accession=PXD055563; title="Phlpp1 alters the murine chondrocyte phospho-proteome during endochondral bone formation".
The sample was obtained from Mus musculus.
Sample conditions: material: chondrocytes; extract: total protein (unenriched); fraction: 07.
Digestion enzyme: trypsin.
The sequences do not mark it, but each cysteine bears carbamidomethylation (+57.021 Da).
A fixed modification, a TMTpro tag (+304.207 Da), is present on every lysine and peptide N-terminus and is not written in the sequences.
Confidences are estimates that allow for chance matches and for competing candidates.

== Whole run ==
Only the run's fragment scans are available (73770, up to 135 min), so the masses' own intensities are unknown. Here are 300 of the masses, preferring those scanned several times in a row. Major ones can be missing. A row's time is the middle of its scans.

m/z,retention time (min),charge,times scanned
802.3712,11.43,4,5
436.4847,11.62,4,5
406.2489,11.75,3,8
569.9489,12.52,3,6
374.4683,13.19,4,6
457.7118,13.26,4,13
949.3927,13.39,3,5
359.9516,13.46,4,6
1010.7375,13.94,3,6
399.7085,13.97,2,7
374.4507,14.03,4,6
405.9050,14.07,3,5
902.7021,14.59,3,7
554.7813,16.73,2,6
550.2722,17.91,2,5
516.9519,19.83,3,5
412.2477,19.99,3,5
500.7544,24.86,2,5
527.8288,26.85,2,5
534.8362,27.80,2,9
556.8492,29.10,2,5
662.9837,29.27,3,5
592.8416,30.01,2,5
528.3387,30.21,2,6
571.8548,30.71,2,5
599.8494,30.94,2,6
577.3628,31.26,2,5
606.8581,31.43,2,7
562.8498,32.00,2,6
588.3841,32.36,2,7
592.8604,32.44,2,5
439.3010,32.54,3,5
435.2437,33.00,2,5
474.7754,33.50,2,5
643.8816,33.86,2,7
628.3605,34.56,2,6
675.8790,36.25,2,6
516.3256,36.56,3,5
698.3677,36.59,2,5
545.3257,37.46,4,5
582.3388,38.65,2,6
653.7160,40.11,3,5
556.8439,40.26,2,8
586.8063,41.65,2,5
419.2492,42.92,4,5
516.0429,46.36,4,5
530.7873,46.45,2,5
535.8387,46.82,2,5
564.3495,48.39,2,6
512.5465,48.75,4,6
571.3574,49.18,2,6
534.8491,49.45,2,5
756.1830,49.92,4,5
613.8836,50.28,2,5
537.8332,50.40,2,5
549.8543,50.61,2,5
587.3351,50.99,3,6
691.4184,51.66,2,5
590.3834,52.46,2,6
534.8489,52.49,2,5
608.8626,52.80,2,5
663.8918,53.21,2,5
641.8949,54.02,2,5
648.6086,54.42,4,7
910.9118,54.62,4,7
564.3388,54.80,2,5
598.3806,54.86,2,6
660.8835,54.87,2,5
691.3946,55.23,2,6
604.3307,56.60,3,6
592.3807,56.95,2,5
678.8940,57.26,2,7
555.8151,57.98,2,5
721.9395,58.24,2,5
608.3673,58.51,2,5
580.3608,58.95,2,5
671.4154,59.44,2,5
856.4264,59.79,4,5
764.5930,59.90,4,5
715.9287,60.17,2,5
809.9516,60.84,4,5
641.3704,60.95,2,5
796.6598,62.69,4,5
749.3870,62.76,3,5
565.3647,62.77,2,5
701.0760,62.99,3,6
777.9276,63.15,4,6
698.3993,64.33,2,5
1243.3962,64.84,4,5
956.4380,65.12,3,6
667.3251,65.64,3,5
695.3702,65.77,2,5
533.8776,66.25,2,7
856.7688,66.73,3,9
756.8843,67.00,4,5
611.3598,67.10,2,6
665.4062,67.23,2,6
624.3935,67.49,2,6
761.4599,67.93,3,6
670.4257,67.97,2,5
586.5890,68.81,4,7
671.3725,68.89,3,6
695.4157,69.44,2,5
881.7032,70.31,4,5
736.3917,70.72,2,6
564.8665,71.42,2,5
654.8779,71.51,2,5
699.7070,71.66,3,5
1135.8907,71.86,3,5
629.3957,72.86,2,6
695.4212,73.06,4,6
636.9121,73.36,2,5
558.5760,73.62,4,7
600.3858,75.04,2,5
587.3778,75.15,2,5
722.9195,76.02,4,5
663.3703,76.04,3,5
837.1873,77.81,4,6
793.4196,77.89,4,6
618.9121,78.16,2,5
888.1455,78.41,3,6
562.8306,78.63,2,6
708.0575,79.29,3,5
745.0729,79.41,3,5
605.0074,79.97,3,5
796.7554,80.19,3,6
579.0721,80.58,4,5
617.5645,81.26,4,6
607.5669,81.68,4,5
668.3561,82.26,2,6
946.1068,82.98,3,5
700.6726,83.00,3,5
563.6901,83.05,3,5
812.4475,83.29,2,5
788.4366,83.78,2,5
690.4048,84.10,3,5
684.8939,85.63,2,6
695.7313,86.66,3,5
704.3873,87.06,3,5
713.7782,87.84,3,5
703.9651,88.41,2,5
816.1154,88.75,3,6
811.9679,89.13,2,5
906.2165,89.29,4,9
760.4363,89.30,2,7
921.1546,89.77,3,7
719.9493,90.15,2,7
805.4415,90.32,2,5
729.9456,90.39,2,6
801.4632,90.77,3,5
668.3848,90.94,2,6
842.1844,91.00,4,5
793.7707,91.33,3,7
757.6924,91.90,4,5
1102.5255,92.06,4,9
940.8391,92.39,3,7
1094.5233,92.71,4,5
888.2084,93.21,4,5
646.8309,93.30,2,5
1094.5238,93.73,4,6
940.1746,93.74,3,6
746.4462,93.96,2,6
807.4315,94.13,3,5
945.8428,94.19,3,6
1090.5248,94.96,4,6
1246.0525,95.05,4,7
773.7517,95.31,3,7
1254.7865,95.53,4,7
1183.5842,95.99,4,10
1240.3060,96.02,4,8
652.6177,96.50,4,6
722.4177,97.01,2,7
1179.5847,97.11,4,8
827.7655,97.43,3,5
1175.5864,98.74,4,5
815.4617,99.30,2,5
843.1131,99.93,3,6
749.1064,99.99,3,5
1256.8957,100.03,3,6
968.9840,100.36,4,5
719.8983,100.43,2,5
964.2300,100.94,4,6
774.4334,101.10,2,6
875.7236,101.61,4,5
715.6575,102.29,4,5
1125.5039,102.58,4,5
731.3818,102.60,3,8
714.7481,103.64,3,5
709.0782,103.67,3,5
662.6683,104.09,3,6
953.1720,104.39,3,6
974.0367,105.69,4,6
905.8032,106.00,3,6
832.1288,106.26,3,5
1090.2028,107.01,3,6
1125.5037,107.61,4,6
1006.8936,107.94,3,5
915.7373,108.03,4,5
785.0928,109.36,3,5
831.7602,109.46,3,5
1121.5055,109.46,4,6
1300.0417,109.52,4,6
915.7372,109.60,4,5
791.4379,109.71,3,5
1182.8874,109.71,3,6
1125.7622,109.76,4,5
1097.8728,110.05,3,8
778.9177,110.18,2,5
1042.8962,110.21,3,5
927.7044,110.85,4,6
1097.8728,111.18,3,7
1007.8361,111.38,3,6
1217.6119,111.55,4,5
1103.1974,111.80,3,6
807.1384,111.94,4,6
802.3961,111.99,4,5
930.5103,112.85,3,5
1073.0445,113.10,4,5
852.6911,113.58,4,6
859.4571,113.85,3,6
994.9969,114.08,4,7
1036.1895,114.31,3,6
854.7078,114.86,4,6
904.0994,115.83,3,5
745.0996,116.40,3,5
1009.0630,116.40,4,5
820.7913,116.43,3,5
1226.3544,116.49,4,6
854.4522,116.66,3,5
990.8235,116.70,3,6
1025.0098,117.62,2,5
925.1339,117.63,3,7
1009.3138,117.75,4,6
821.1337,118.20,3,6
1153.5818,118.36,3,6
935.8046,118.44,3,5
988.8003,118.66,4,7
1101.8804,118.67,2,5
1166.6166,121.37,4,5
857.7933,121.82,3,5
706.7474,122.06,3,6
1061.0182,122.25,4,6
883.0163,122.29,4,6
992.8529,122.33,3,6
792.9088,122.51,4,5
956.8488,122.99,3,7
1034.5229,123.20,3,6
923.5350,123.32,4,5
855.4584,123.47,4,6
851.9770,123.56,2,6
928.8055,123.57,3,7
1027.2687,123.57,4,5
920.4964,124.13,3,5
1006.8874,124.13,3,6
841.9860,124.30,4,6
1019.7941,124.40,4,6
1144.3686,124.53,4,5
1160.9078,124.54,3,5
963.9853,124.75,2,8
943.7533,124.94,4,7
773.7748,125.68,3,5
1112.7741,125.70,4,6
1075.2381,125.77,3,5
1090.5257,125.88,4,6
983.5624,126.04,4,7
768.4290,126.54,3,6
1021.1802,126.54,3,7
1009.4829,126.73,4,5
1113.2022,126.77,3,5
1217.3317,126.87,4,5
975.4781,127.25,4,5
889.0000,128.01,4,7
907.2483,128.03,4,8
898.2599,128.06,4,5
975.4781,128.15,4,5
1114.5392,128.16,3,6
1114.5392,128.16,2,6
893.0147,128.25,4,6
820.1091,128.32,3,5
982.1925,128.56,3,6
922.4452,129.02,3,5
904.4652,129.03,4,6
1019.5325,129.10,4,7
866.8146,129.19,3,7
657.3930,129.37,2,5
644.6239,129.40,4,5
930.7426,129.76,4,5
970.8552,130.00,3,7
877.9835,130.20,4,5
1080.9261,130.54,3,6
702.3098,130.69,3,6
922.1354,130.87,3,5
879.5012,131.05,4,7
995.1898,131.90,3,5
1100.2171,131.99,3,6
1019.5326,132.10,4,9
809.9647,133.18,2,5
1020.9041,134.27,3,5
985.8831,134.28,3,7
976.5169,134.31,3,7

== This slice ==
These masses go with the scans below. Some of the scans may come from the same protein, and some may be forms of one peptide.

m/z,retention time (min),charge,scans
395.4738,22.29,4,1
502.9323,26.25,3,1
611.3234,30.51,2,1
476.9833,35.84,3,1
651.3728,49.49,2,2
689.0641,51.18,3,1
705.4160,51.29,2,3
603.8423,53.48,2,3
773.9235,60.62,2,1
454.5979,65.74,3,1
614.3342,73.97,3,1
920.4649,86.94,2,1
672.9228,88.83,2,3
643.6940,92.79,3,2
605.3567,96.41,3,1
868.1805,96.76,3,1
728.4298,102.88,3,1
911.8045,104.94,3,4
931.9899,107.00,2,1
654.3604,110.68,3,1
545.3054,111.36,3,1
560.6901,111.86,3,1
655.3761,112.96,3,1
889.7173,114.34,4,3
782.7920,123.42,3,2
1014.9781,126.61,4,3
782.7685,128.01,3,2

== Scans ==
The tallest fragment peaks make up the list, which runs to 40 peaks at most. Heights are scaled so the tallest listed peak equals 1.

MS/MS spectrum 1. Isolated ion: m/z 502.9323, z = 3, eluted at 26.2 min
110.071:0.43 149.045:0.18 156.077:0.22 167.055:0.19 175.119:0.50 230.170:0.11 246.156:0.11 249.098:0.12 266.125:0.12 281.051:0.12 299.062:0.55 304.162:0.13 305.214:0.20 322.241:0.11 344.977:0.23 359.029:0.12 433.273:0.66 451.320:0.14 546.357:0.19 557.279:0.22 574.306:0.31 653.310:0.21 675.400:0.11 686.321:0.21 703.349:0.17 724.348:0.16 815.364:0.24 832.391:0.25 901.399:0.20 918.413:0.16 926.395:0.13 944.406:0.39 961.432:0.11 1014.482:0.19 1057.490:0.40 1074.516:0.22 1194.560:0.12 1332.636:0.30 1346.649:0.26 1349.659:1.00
Candidate: QIEEENRER (confident, 99%)
Peaks accounted for:
175.12 → y1+
304.16 → y2+
305.21 → whole tag
433.27 → b1+
546.36 → b2+
557.28 → y4-NH3+
574.31 → y4+
675.40 → b3+
686.32 → y5-NH3+
703.35 → y5+
815.36 → y6-NH3+
832.39 → y6+
944.41 → y7-NH3+
961.43 → y7+
1057.49 → y8-NH3+
1074.52 → y8+

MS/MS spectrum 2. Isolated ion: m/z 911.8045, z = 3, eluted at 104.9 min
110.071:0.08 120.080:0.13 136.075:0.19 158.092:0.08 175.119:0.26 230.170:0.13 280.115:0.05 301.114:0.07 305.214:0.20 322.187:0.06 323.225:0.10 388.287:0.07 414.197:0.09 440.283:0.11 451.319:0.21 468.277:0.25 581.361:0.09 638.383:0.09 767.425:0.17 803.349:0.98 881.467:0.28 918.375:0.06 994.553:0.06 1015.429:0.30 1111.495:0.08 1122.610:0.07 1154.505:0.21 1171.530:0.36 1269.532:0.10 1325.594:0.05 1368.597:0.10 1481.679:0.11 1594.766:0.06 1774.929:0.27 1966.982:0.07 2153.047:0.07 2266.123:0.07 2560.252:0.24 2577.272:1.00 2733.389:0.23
Candidate: YIGENLQLLVDRPDGTYCFR (confident, 99%)
Peaks accounted for:
120.08 → immonium F
136.08 → immonium Y
158.09 → y1-NH3+
175.12 → y1+
301.11 → internal GEN
305.21 → whole tag
322.19 → y2+
414.20 → internal IGEN
440.28 → a1+
468.28 → b1+
581.36 → b2+
638.38 → b3+
767.43 → b4+
803.35 → y6+
881.47 → b5+
918.38 → y7+
994.55 → b6+
1015.43 → y8+
1122.61 → b7+
1154.51 → y9-NH3+
1171.53 → y9+
1269.53 → y10-NH3+
1368.60 → y11-NH3+
1481.68 → y12-NH3+
1594.77 → y13-NH3+
1966.98 → y16+
2153.05 → y18+
2266.12 → y19+
2733.39 → p+

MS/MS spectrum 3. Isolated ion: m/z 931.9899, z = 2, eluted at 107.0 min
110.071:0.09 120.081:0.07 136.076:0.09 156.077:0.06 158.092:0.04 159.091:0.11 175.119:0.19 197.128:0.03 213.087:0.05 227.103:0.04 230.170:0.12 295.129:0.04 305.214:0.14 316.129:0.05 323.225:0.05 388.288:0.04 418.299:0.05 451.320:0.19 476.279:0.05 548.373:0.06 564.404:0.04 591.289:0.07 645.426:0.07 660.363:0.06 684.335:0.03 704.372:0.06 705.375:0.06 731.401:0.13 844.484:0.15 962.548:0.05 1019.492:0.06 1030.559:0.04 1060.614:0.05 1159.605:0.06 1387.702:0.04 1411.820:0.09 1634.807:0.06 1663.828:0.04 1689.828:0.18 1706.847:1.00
Candidate: GGGPSALWEITWER (confident, 99%)
Peaks accounted for:
158.09 → y1-NH3+
159.09 → immonium W
175.12 → y1+
305.21 → whole tag
476.28 → b3+
591.29 → y4+
660.36 → b5+
684.34 → internal PSALWE
704.37 → y5+
731.40 → b6+
844.48 → b7+
1019.49 → y7+
1030.56 → b8+
1159.61 → b9+
1387.70 → y11+

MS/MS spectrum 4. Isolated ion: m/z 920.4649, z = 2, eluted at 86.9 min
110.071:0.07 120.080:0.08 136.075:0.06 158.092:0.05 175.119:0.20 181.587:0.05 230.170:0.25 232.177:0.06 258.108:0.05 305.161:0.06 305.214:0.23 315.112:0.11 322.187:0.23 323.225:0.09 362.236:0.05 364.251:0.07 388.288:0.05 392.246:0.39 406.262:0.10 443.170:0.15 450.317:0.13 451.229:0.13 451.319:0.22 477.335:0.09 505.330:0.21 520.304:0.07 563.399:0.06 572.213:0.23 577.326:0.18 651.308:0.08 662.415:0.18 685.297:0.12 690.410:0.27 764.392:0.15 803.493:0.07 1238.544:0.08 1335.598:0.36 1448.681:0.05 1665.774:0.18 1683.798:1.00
Candidate: SLPGCQEIAEEFR (confident, 99%)
Peaks accounted for:
120.08 → immonium F
158.09 → y1-NH3+
175.12 → y1+
305.16 → y2-NH3+
305.21 → whole tag
315.11 → internal PGC
322.19 → y2+
364.25 → a1+
392.25 → b1+
443.17 → internal PGCQ
451.23 → y3+
477.34 → a2+
505.33 → b2+
572.21 → internal PGCQE
651.31 → y5+
685.30 → internal PGCQEI
764.39 → y6+
1238.54 → y10+
1335.60 → y11+
1448.68 → y12+

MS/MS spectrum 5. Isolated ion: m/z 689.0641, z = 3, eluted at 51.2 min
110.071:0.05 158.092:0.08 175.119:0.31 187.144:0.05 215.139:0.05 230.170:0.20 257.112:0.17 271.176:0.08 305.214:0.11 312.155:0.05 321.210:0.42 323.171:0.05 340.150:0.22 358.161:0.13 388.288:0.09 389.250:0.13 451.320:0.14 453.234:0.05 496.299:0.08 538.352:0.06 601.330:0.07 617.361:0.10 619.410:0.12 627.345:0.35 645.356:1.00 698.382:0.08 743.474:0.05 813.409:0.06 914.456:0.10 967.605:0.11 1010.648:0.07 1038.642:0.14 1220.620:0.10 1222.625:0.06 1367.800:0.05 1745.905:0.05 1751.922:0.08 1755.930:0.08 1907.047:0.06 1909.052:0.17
Candidate: KETAITDCSK (probable, 90%)
Peaks accounted for:
305.21 → whole tag
451.32 → y1+
538.35 → y2+
698.38 → y3+
813.41 → y4+
914.46 → y5+
967.61 → b3+
1010.65 → a4+
1038.64 → b4+
1367.80 → b7+

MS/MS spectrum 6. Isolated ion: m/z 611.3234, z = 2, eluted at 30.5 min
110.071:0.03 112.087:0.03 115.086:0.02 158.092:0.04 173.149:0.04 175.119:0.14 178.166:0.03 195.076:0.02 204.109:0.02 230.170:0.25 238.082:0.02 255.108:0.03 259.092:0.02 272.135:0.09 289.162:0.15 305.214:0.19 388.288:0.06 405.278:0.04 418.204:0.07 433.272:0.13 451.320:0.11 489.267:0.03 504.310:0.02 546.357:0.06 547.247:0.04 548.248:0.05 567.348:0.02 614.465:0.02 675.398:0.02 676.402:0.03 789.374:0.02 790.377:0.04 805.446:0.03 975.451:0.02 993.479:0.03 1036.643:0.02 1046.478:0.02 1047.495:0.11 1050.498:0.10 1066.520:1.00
Compared with scan 1, this peptide measures about 285.14 Da lighter. The peaks in common include scan 1's b1+, b2+, b3+ and y1+. Shifted by that mass: scan 1's y4+ to 289.16 (y2+ here), y5+ to 418.20 (y3+ here), y6+ to 547.25 (y4+ here), y8+ to 789.37 (y6+ here).
Candidate: QIEEENR (probable, 90%) or QLEEENR (unlikely, 5%)
Peaks accounted for (first sequence):
112.09 → immonium R-NH3
158.09 → y1-NH3+
175.12 → y1+
272.14 → y2-NH3+
289.16 → y2+
305.21 → whole tag
405.28 → a1+
418.20 → y3+
433.27 → b1+
546.36 → b2+
547.25 → y4+
675.40 → b3+
789.37 → y6+

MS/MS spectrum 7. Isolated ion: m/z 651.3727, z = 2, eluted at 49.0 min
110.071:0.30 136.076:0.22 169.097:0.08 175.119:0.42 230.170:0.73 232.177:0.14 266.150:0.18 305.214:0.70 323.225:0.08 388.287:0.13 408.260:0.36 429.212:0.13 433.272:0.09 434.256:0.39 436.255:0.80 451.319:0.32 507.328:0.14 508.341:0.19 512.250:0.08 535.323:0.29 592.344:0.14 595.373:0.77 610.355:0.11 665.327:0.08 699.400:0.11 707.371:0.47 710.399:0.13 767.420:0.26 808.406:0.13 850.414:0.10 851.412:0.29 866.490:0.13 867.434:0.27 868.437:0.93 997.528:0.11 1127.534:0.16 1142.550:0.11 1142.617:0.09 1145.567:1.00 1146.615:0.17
Candidate: MVGN(deam)SGK (confident, 99%)
Peaks accounted for:
305.21 → whole tag
408.26 → a1+
436.26 → b1+
451.32 → y1+
507.33 → a2+
508.34 → y2+
535.32 → b2+
592.34 → b3+
595.37 → y3+
707.37 → b4+
710.40 → y4+
767.42 → y5+
866.49 → y6+

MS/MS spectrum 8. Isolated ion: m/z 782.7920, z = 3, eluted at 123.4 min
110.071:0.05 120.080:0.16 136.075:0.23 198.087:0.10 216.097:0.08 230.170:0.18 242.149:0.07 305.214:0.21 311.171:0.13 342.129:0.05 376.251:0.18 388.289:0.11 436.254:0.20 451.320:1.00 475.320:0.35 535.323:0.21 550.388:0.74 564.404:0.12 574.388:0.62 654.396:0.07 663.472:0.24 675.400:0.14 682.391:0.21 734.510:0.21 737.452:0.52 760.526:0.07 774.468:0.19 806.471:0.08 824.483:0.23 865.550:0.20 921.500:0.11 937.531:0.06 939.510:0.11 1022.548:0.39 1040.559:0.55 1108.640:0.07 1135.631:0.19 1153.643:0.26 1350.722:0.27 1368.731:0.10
Candidate: AVVYSN(deam)TIQSIMAIVK (confident, 99%)
Peaks accounted for:
136.08 → immonium Y
198.09 → internal QS-H2O
216.10 → internal QS
242.15 → internal IQ
305.21 → whole tag
376.25 → b1+
451.32 → y1+
475.32 → b2+
550.39 → y2+
574.39 → b3+
663.47 → y3+
734.51 → y4+
737.45 → b4+
806.47 → b5-H2O+
824.48 → b5+
865.55 → y5+
921.50 → b6-H2O+
939.51 → b6+
1022.55 → b7-H2O+
1040.56 → b7+
1135.63 → b8-H2O+
1153.64 → b8+
1350.72 → b10-H2O+
1368.73 → b10+

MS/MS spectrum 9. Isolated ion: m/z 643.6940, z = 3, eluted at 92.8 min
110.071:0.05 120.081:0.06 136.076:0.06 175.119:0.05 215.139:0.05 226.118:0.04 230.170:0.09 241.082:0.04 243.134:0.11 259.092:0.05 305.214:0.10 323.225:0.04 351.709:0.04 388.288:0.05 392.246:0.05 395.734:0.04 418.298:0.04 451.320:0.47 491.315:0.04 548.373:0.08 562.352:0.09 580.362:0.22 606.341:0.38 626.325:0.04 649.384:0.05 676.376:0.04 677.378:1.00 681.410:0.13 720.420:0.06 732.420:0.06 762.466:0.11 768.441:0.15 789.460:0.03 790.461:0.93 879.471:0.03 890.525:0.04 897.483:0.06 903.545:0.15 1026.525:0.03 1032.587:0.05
Candidate: SVDAILEESTEK (confident, 99%)
Peaks accounted for:
215.14 → internal LE-CO
241.08 → internal EE-H2O
243.13 → internal LE
259.09 → internal EE
305.21 → whole tag
392.25 → b1+
451.32 → y1+
491.32 → b2+
562.35 → y2-H2O+
580.36 → y2+
606.34 → b3+
649.38 → a4+
677.38 → b4+
681.41 → y3+
762.47 → a5+
768.44 → y4+
790.46 → b5+
879.47 → y5-H2O+
897.48 → y5+
903.55 → b6+
1026.53 → y6+
1032.59 → b7+

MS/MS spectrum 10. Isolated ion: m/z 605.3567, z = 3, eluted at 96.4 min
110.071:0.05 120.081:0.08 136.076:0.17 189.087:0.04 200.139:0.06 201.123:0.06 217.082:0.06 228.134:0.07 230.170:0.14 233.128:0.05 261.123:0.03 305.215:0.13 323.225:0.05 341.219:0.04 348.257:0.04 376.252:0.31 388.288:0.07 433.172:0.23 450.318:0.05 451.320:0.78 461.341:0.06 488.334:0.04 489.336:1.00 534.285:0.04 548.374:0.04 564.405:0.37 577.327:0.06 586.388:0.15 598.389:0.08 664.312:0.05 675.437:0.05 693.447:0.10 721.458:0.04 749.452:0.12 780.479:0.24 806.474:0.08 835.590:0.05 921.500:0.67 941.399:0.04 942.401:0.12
Candidate: ALPYGDISELK (confident, 99%)
Peaks accounted for:
136.08 → immonium Y
189.09 → internal SE-CO
201.12 → internal IS
217.08 → internal SE
233.13 → internal PY-CO
261.12 → internal PY
305.22 → whole tag
348.26 → a1+
376.25 → b1+
433.17 → internal PYGD
451.32 → y1+
461.34 → a2+
489.34 → b2+
564.41 → y2+
586.39 → b3+
675.44 → y3-H2O+
693.45 → y3+
721.46 → a4+
749.45 → b4+
780.48 → y4+
806.47 → b5+
921.50 → b6+

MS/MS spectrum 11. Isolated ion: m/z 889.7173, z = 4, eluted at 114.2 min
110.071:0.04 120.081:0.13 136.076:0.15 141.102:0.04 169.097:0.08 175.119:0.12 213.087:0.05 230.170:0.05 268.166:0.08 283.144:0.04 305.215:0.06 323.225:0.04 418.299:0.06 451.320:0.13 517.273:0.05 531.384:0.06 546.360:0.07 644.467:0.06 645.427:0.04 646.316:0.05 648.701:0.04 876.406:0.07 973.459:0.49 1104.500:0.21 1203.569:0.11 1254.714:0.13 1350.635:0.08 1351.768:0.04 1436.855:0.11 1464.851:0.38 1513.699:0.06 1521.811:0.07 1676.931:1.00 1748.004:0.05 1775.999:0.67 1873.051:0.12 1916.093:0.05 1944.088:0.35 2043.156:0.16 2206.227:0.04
Candidate: LLLHSDRDPIPDVPAVYFVMPTEENIDR (confident, 99%)
Peaks accounted for:
110.07 → immonium H
120.08 → immonium F
136.08 → immonium Y
141.10 → internal PA-CO
169.10 → internal PA
175.12 → y1+
213.09 → internal DP
268.17 → internal VPA
305.22 → whole tag
418.30 → b1+
517.27 → y4+
531.38 → b2+
644.47 → b3+
646.32 → y5+
648.70 → b15+++
876.41 → y7+
973.46 → y8+
1104.50 → y9+
1203.57 → y10+
1254.71 → b8+
1350.64 → y11+
1351.77 → b9+
1436.86 → a10+
1464.85 → b10+
1513.70 → y12+
1676.93 → b12+
1748.00 → a13+
1776.00 → b13+
1873.05 → b14+
1916.09 → a15+
1944.09 → b15+
2043.16 → b16+
2206.23 → b17+

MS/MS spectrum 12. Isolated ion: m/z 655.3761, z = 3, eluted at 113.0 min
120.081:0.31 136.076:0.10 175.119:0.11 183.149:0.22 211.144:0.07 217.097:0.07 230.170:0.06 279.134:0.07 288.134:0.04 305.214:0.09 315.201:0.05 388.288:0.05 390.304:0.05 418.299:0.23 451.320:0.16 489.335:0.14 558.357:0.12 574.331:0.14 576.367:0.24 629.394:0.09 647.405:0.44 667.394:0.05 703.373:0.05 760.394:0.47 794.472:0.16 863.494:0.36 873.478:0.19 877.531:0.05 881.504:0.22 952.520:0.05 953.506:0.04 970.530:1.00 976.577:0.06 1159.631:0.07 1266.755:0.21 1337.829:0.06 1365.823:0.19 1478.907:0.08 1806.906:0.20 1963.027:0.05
Candidate: LASAFSLPIGESLAQR (confident, 99%)
Peaks accounted for:
120.08 → immonium F
175.12 → y1+
183.15 → internal LP-CO
211.14 → internal LP
305.21 → whole tag
390.30 → a1+
418.30 → b1+
489.34 → b2+
558.36 → b3-H2O+
574.33 → y5+
576.37 → b3+
629.39 → b4-H2O+
647.41 → b4+
703.37 → y6+
760.39 → y7+
794.47 → b5+
863.49 → b6-H2O+
873.48 → y8+
881.50 → b6+
952.52 → y9-H2O+
953.51 → y9-NH3+
970.53 → y9+
976.58 → b7-H2O+

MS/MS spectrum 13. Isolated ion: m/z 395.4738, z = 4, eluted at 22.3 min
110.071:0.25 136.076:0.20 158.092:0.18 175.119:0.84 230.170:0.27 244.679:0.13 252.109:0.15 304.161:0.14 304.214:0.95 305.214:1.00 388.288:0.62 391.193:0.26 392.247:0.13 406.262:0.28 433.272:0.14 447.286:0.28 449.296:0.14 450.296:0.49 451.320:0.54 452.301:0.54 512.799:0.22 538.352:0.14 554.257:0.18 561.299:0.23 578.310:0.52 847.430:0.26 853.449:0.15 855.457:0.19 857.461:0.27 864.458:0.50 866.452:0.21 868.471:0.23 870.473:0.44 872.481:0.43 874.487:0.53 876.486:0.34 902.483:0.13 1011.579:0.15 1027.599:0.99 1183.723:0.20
Candidate: unassigned

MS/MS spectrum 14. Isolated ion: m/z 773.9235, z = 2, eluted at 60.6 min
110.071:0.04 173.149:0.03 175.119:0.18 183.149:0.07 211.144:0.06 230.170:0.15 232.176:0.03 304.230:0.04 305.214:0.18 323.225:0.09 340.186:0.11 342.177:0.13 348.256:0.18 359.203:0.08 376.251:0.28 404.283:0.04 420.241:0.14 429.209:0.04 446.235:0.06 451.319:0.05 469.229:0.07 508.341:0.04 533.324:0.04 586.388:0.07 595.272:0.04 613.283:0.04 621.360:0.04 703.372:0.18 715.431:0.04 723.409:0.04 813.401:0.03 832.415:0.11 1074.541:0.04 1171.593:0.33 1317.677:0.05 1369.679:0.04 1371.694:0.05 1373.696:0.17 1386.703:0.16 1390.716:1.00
Candidate: APLEEGSLSPSR (confident, 99%)
Peaks accounted for:
175.12 → y1+
305.21 → whole tag
340.19 → internal PLE
342.18 → y3-NH3+
348.26 → a1+
359.20 → y3+
376.25 → b1+
429.21 → y4-NH3+
446.24 → y4+
469.23 → internal PLEE
586.39 → b3+
613.28 → internal PLEEGS
703.37 → y7+
715.43 → b4+
832.42 → y8+
1074.54 → y10+
1171.59 → y11+

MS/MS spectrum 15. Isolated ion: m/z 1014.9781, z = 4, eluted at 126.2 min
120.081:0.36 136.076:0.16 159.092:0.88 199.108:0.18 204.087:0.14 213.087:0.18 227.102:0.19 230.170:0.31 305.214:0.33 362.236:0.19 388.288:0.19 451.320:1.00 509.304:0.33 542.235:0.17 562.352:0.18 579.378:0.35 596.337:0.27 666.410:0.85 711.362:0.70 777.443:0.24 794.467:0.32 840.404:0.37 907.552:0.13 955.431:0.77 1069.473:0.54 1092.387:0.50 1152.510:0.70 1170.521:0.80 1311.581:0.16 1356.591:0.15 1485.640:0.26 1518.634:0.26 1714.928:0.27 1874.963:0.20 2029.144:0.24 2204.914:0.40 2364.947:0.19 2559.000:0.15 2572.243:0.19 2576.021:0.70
Candidate: GFSDEDNTWEPEENLDCPDLIAEFLQSQK with a sodium ion in place of a proton (+21.982 Da) (unlocalised) (probable, 90%)
Peaks accounted for:
120.08 → immonium F
159.09 → immonium W
199.11 → internal EP-CO
213.09 → internal PD
227.10 → internal EP
305.21 → whole tag
362.24 → b1+
451.32 → y1+
509.30 → b2+
562.35 → y2-NH3+
579.38 → y2+
596.34 → b3+
666.41 → y3+
711.36 → b4+
777.44 → y4-NH3+
794.47 → y4+
840.40 → b5+
907.55 → y5+
955.43 → b6+
1069.47 → b7+
1152.51 → b8-H2O+
1170.52 → b8+
1356.59 → b9+
1485.64 → b10+
1714.93 → y12+
1874.96 → y13+
2572.24 → y19+

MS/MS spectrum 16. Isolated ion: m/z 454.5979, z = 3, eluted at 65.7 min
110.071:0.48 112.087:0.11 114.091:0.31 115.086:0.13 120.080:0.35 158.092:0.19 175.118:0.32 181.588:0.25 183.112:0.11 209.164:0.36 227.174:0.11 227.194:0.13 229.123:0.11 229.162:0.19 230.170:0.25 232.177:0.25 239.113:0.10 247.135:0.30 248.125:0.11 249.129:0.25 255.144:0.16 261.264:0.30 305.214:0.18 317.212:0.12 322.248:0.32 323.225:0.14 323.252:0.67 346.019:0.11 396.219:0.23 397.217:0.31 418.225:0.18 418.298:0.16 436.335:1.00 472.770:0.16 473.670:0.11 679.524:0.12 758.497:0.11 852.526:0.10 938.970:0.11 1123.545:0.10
Candidate: unidentified

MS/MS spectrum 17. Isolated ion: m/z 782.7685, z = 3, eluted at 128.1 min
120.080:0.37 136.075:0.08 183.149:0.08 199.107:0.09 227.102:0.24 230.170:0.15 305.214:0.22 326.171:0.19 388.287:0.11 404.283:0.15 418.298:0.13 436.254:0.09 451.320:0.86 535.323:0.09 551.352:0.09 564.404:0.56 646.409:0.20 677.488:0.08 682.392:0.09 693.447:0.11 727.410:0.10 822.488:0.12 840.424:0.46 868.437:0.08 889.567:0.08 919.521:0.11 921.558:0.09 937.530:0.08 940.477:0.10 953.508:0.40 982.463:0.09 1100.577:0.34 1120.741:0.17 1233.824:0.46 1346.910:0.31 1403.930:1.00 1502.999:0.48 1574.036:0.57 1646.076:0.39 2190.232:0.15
Candidate: VFCELFPEVVEEIK (confident, 99%)
Peaks accounted for:
120.08 → immonium F
305.21 → whole tag
326.17 → internal PEV
404.28 → b1+
451.32 → y1+
551.35 → b2+
564.40 → y2+
693.45 → y3+
822.49 → y4+
840.42 → b4+
921.56 → y5+
953.51 → b5+
1100.58 → b6+

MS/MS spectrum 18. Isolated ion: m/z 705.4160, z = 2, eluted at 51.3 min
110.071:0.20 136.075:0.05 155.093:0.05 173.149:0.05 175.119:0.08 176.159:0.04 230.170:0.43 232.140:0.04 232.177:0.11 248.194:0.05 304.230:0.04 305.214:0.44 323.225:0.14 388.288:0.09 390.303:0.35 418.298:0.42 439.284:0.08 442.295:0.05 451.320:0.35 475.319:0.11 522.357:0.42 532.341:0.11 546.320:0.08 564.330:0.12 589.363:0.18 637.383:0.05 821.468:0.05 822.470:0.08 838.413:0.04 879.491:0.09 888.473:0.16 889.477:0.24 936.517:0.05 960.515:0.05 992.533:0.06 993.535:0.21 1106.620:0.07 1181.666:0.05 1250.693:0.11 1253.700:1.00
Candidate: LGGGPSDAK (confident, 99%)
Peaks accounted for:
305.21 → whole tag
390.30 → a1+
418.30 → b1+
451.32 → y1+
475.32 → b2+
522.36 → y2+
532.34 → b3+
589.36 → b4+
637.38 → y3+
821.47 → y5+
888.47 → b7+
992.53 → y8+

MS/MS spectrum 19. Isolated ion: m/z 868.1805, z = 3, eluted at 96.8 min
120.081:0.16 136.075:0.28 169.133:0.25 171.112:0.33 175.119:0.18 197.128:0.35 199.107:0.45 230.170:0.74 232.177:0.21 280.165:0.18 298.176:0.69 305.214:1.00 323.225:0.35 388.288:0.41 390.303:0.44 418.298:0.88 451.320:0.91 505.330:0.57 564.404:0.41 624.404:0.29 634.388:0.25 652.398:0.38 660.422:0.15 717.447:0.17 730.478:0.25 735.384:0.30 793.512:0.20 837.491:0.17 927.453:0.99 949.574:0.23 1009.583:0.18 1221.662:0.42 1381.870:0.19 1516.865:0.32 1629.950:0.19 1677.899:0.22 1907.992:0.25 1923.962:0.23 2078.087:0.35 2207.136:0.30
Candidate: LSFPSIKPDTDQTLK (confident, 99%)
Peaks accounted for:
120.08 → immonium F
280.17 → internal PSI-H2O
298.18 → internal PSI
305.21 → whole tag
390.30 → a1+
418.30 → b1+
451.32 → y1+
505.33 → b2+
564.40 → y2+
624.40 → a3+
634.39 → b3-H2O+
652.40 → b3+
730.48 → internal PSIK
793.51 → y4+
949.57 → b6+
1009.58 → y6+
1221.66 → y8+
1381.87 → b7+

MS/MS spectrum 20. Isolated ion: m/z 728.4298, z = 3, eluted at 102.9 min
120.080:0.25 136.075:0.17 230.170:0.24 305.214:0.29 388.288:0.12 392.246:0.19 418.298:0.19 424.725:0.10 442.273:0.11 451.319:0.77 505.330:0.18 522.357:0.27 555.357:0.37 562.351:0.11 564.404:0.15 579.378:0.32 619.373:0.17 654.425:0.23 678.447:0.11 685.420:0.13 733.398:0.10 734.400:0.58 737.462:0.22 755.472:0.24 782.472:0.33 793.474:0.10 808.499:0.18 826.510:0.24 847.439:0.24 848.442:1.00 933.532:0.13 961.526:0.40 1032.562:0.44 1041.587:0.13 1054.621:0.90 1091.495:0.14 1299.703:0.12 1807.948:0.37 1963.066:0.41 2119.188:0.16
Candidate: LHVTALDYLAPYAK (confident, 99%)
Peaks accounted for:
136.08 → immonium Y
305.21 → whole tag
418.30 → b1+
451.32 → y1+
505.33 → y2-NH3+
522.36 → y2+
555.36 → b2+
654.43 → b3+
685.42 → y3+
737.46 → b4-H2O+
755.47 → b4+
782.47 → y4+
808.50 → b5-H2O+
826.51 → b5+
1054.62 → b7+
Probable second peptide in the scan: SINDNIAIFTDVQK, 3+, precursor 729.42. Ions: y2+ 579.38, b3+ 619.37, y3+ 678.45, b4+ 734.40, y4+ 793.47, b5+ 848.44, b6+ 961.53, b7+ 1032.56, y6+ 1041.59

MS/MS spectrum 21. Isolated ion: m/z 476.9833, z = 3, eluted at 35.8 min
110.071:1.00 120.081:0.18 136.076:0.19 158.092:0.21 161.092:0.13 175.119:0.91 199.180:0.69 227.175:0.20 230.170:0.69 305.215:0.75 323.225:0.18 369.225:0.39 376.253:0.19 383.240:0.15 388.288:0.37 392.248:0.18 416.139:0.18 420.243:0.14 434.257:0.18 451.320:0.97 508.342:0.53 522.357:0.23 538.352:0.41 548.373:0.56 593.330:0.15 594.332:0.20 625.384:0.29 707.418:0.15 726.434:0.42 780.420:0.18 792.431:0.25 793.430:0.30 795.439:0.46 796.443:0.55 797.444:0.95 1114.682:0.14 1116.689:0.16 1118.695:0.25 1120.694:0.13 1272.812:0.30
Candidate: unknown

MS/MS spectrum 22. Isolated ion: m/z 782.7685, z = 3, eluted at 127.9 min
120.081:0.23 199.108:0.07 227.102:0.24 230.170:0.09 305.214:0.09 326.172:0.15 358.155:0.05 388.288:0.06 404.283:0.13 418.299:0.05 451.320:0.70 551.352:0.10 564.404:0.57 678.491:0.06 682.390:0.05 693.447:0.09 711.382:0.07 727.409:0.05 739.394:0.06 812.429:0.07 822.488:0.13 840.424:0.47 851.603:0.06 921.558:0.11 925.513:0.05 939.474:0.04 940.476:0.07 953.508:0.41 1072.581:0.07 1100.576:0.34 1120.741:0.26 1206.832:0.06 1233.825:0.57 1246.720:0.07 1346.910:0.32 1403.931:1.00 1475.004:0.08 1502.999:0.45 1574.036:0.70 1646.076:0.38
Same precursor as scan 17 and at about the same time. Recurring here: scan 17's b4+, b5+, b6+, y1+, y2+, y3+, y4+ and y5+.
Candidate: VFCELFPEVVEEIK (confident, 99%)
Peaks accounted for:
120.08 → immonium F
305.21 → whole tag
326.17 → internal PEV
404.28 → b1+
451.32 → y1+
551.35 → b2+
564.40 → y2+
693.45 → y3+
711.38 → b3+
812.43 → a4+
822.49 → y4+
840.42 → b4+
921.56 → y5+
925.51 → a5+
953.51 → b5+
1072.58 → a6+
1100.58 → b6+
1246.72 → y8+

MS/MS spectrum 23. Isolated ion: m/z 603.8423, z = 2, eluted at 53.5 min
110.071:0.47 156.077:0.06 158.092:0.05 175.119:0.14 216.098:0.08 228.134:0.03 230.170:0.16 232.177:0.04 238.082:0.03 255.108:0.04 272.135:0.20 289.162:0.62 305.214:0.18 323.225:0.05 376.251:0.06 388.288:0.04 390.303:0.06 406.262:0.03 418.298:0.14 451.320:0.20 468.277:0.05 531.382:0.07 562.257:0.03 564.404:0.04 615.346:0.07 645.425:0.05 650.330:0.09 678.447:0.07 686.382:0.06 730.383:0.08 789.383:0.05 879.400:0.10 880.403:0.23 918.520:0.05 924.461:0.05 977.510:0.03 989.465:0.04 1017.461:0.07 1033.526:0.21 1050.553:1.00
Candidate: LLNTGDNR (confident, 99%)
Peaks accounted for:
158.09 → y1-NH3+
175.12 → y1+
272.14 → y2-NH3+
289.16 → y2+
305.21 → whole tag
390.30 → a1+
418.30 → b1+
531.38 → b2+
562.26 → y5+
645.43 → b3+
789.38 → y7+
918.52 → b6+

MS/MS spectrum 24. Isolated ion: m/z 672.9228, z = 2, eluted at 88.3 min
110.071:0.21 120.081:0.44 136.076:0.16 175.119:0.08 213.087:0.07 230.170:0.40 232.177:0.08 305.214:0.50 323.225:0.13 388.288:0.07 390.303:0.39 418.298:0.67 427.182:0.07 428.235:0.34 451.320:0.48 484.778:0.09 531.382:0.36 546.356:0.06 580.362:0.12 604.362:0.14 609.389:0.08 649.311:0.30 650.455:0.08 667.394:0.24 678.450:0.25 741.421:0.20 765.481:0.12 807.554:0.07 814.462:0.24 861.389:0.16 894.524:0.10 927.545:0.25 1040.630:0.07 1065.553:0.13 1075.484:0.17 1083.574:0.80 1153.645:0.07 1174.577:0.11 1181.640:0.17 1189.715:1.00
Candidate: none found

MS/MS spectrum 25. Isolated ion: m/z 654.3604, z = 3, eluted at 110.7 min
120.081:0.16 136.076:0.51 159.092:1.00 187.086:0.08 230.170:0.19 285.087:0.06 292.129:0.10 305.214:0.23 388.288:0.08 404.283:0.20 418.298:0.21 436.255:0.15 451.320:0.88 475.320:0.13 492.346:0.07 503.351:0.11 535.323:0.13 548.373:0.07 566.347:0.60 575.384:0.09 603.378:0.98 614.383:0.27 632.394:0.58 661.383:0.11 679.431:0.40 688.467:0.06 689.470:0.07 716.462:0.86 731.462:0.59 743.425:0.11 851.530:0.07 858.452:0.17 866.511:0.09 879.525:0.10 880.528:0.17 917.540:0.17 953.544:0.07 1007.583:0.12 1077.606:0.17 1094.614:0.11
Candidate: VVEVWWDEYK (confident, 99%)
Peaks accounted for:
136.08 → immonium Y
159.09 → immonium W
305.21 → whole tag
404.28 → b1+
451.32 → y1+
503.35 → b2+
614.38 → y2+
632.39 → b3+
731.46 → b4+
743.43 → y3+
858.45 → y4+
917.54 → b5+

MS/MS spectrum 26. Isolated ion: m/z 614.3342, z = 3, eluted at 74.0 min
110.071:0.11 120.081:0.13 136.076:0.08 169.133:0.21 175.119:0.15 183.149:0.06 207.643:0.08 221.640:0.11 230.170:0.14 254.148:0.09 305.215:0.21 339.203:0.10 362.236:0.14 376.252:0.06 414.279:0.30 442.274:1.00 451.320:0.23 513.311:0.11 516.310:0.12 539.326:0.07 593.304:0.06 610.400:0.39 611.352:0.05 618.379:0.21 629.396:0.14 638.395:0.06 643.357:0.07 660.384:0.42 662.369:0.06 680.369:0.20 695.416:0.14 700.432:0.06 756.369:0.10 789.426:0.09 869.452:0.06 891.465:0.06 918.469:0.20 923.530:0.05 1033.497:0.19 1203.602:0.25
Candidate: GPGLASGQLYSYPAR (probable, 90%)
Peaks accounted for:
136.08 → immonium Y
175.12 → y1+
305.22 → whole tag
362.24 → b1+
516.31 → b3+
593.30 → y5+
629.40 → b4+
700.43 → b5+
756.37 → y6+
869.45 → y7+

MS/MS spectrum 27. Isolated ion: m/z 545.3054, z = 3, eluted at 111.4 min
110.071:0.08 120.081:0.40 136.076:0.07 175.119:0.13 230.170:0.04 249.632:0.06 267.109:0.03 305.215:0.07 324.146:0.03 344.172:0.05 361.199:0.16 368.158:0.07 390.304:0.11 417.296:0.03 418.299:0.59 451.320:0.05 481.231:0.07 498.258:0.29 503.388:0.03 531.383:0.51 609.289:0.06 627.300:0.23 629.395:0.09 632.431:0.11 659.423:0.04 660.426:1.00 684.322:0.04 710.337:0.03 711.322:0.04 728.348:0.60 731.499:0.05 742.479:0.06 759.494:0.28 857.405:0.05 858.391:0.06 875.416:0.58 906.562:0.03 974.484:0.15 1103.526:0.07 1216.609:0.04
Candidate: LLEVFTEHWR (confident, 99%)
Peaks accounted for:
110.07 → immonium H
120.08 → immonium F
175.12 → y1+
249.63 → y3++
267.11 → internal EH
305.22 → whole tag
324.15 → internal HW
344.17 → y2-NH3+
361.20 → y2+
368.16 → internal TEH
390.30 → a1+
418.30 → b1+
481.23 → y3-NH3+
498.26 → y3+
503.39 → a2+
531.38 → b2+
609.29 → y4-H2O+
627.30 → y4+
632.43 → a3+
660.43 → b3+
710.34 → y5-H2O+
711.32 → y5-NH3+
728.35 → y5+
731.50 → a4+
759.49 → b4+
857.41 → y6-H2O+
858.39 → y6-NH3+
875.42 → y6+
906.56 → b5+
974.48 → y7+
1103.53 → y8+
1216.61 → y9+

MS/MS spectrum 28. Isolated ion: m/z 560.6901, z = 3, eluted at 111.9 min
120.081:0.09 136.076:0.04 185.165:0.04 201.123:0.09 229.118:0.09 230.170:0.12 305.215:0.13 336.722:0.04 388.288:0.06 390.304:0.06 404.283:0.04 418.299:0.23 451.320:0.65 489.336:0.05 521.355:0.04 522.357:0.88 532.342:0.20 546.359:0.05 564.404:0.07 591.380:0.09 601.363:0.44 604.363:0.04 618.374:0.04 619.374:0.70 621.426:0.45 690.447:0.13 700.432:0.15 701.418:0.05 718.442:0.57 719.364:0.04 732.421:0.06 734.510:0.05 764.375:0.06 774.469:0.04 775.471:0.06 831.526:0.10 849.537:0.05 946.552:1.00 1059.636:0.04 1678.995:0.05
Candidate: INSVLDIVAK (confident, 99%)
Peaks accounted for:
201.12 → internal LD-CO
229.12 → internal LD
305.22 → whole tag
390.30 → a1+
418.30 → b1+
451.32 → y1+
522.36 → y2+
532.34 → b2+
591.38 → a3+
601.36 → b3-H2O+
619.37 → b3+
621.43 → y3+
690.45 → a4+
700.43 → b4-H2O+
701.42 → b4-NH3+
718.44 → b4+
734.51 → y4+
831.53 → b5+
849.54 → y5+
946.55 → b6+
1059.64 → b7+

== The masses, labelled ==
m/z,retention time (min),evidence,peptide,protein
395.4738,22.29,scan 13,unlabelled,-
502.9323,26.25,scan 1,QIEEENRER,Sin3a
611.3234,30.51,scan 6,QIEEENR,Sin3a (or a close relative)
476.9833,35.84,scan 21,unlabelled,-
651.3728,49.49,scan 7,MVGN(deam)SGK,Pcmt1
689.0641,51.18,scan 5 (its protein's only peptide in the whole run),KETAITDCSK,Ttc1 (rests on one peptide)
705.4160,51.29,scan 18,LGGGPSDAK,Akt2
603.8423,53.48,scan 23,LLNTGDNR,Ptcd3
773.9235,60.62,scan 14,APLEEGSLSPSR,Rftn2
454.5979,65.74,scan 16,unlabelled,-
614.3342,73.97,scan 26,GPGLASGQLYSYPAR,Dpf2
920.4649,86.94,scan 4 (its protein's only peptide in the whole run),SLPGCQEIAEEFR,Phc2 (rests on one peptide)
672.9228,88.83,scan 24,unlabelled,-
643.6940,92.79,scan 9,SVDAILEESTEK,Usp47
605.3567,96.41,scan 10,ALPYGDISELK,Galnt7
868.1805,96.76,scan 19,LSFPSIKPDTDQTLK,Dpf2
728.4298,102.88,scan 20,LHVTALDYLAPYAK,Nip7
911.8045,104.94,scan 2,YIGENLQLLVDRPDGTYCFR,Nip7
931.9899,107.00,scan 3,GGGPSALWEITWER,Gbf1
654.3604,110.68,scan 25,VVEVWWDEYK,Galnt7
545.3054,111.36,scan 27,LLEVFTEHWR,Gbf1
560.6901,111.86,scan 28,INSVLDIVAK,Rftn2
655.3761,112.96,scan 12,LASAFSLPIGESLAQR,Ptcd3
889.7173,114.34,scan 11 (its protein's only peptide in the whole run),LLLHSDRDPIPDVPAVYFVMPTEENIDR,Scfd1 (rests on one peptide)
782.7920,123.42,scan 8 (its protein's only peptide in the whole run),AVVYSN(deam)TIQSIMAIVK,Gnai2 (rests on one peptide)
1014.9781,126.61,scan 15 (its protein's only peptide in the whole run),GFSDEDNTWEPEENLDCPDLIAEFLQSQK with a sodium ion in place of a proton (+21.982 Da); the site is not settled,Cbx1 (rests on one peptide)
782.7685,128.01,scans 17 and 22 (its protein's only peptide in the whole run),VFCELFPEVVEEIK,Ube2j2 (rests on one peptide)

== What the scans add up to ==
- Scans 1 and 6: 2 peptides of Paired amphipathic helix protein Sin3a (Sin3a, Q60520). These scans cover residues 917-925 of its 1274 residues. 1 of the peptides could also come from a close relative.
- Scans 2 and 20: 2 peptides of 60S ribosome subunit biogenesis protein NIP7 homolog (Nip7, Q9CXK8). These scans cover residues 19-38 and 81-94 of its 180 residues.
- Scans 3 and 27: 2 peptides of Golgi-specific brefeldin A-resistance guanine nucleotide exchange factor 1 (Gbf1, Q6DFZ1). These scans cover residues 801-810 and 1693-1706 of its 1861 residues.
- Scans 10 and 25: 2 peptides of N-acetylgalactosaminyltransferase 7 (Galnt7, Q80VA0). These scans cover residues 468-477 and 489-499 of its 657 residues.
- Scans 12 and 23: 2 peptides of Small ribosomal subunit protein mS39 (Ptcd3, Q14C51). These scans cover residues 438-445 and 633-648 of its 685 residues.
- Scans 14 and 28: 2 peptides of Raftlin-2 (Rftn2, Q8CHX7). These scans cover residues 56-65 and 444-455 of its 500 residues.
- Scans 19 and 26: 2 peptides of Zinc finger protein ubi-d4 (Dpf2, Q61103). These scans cover residues 63-77 and 93-107 of its 391 residues.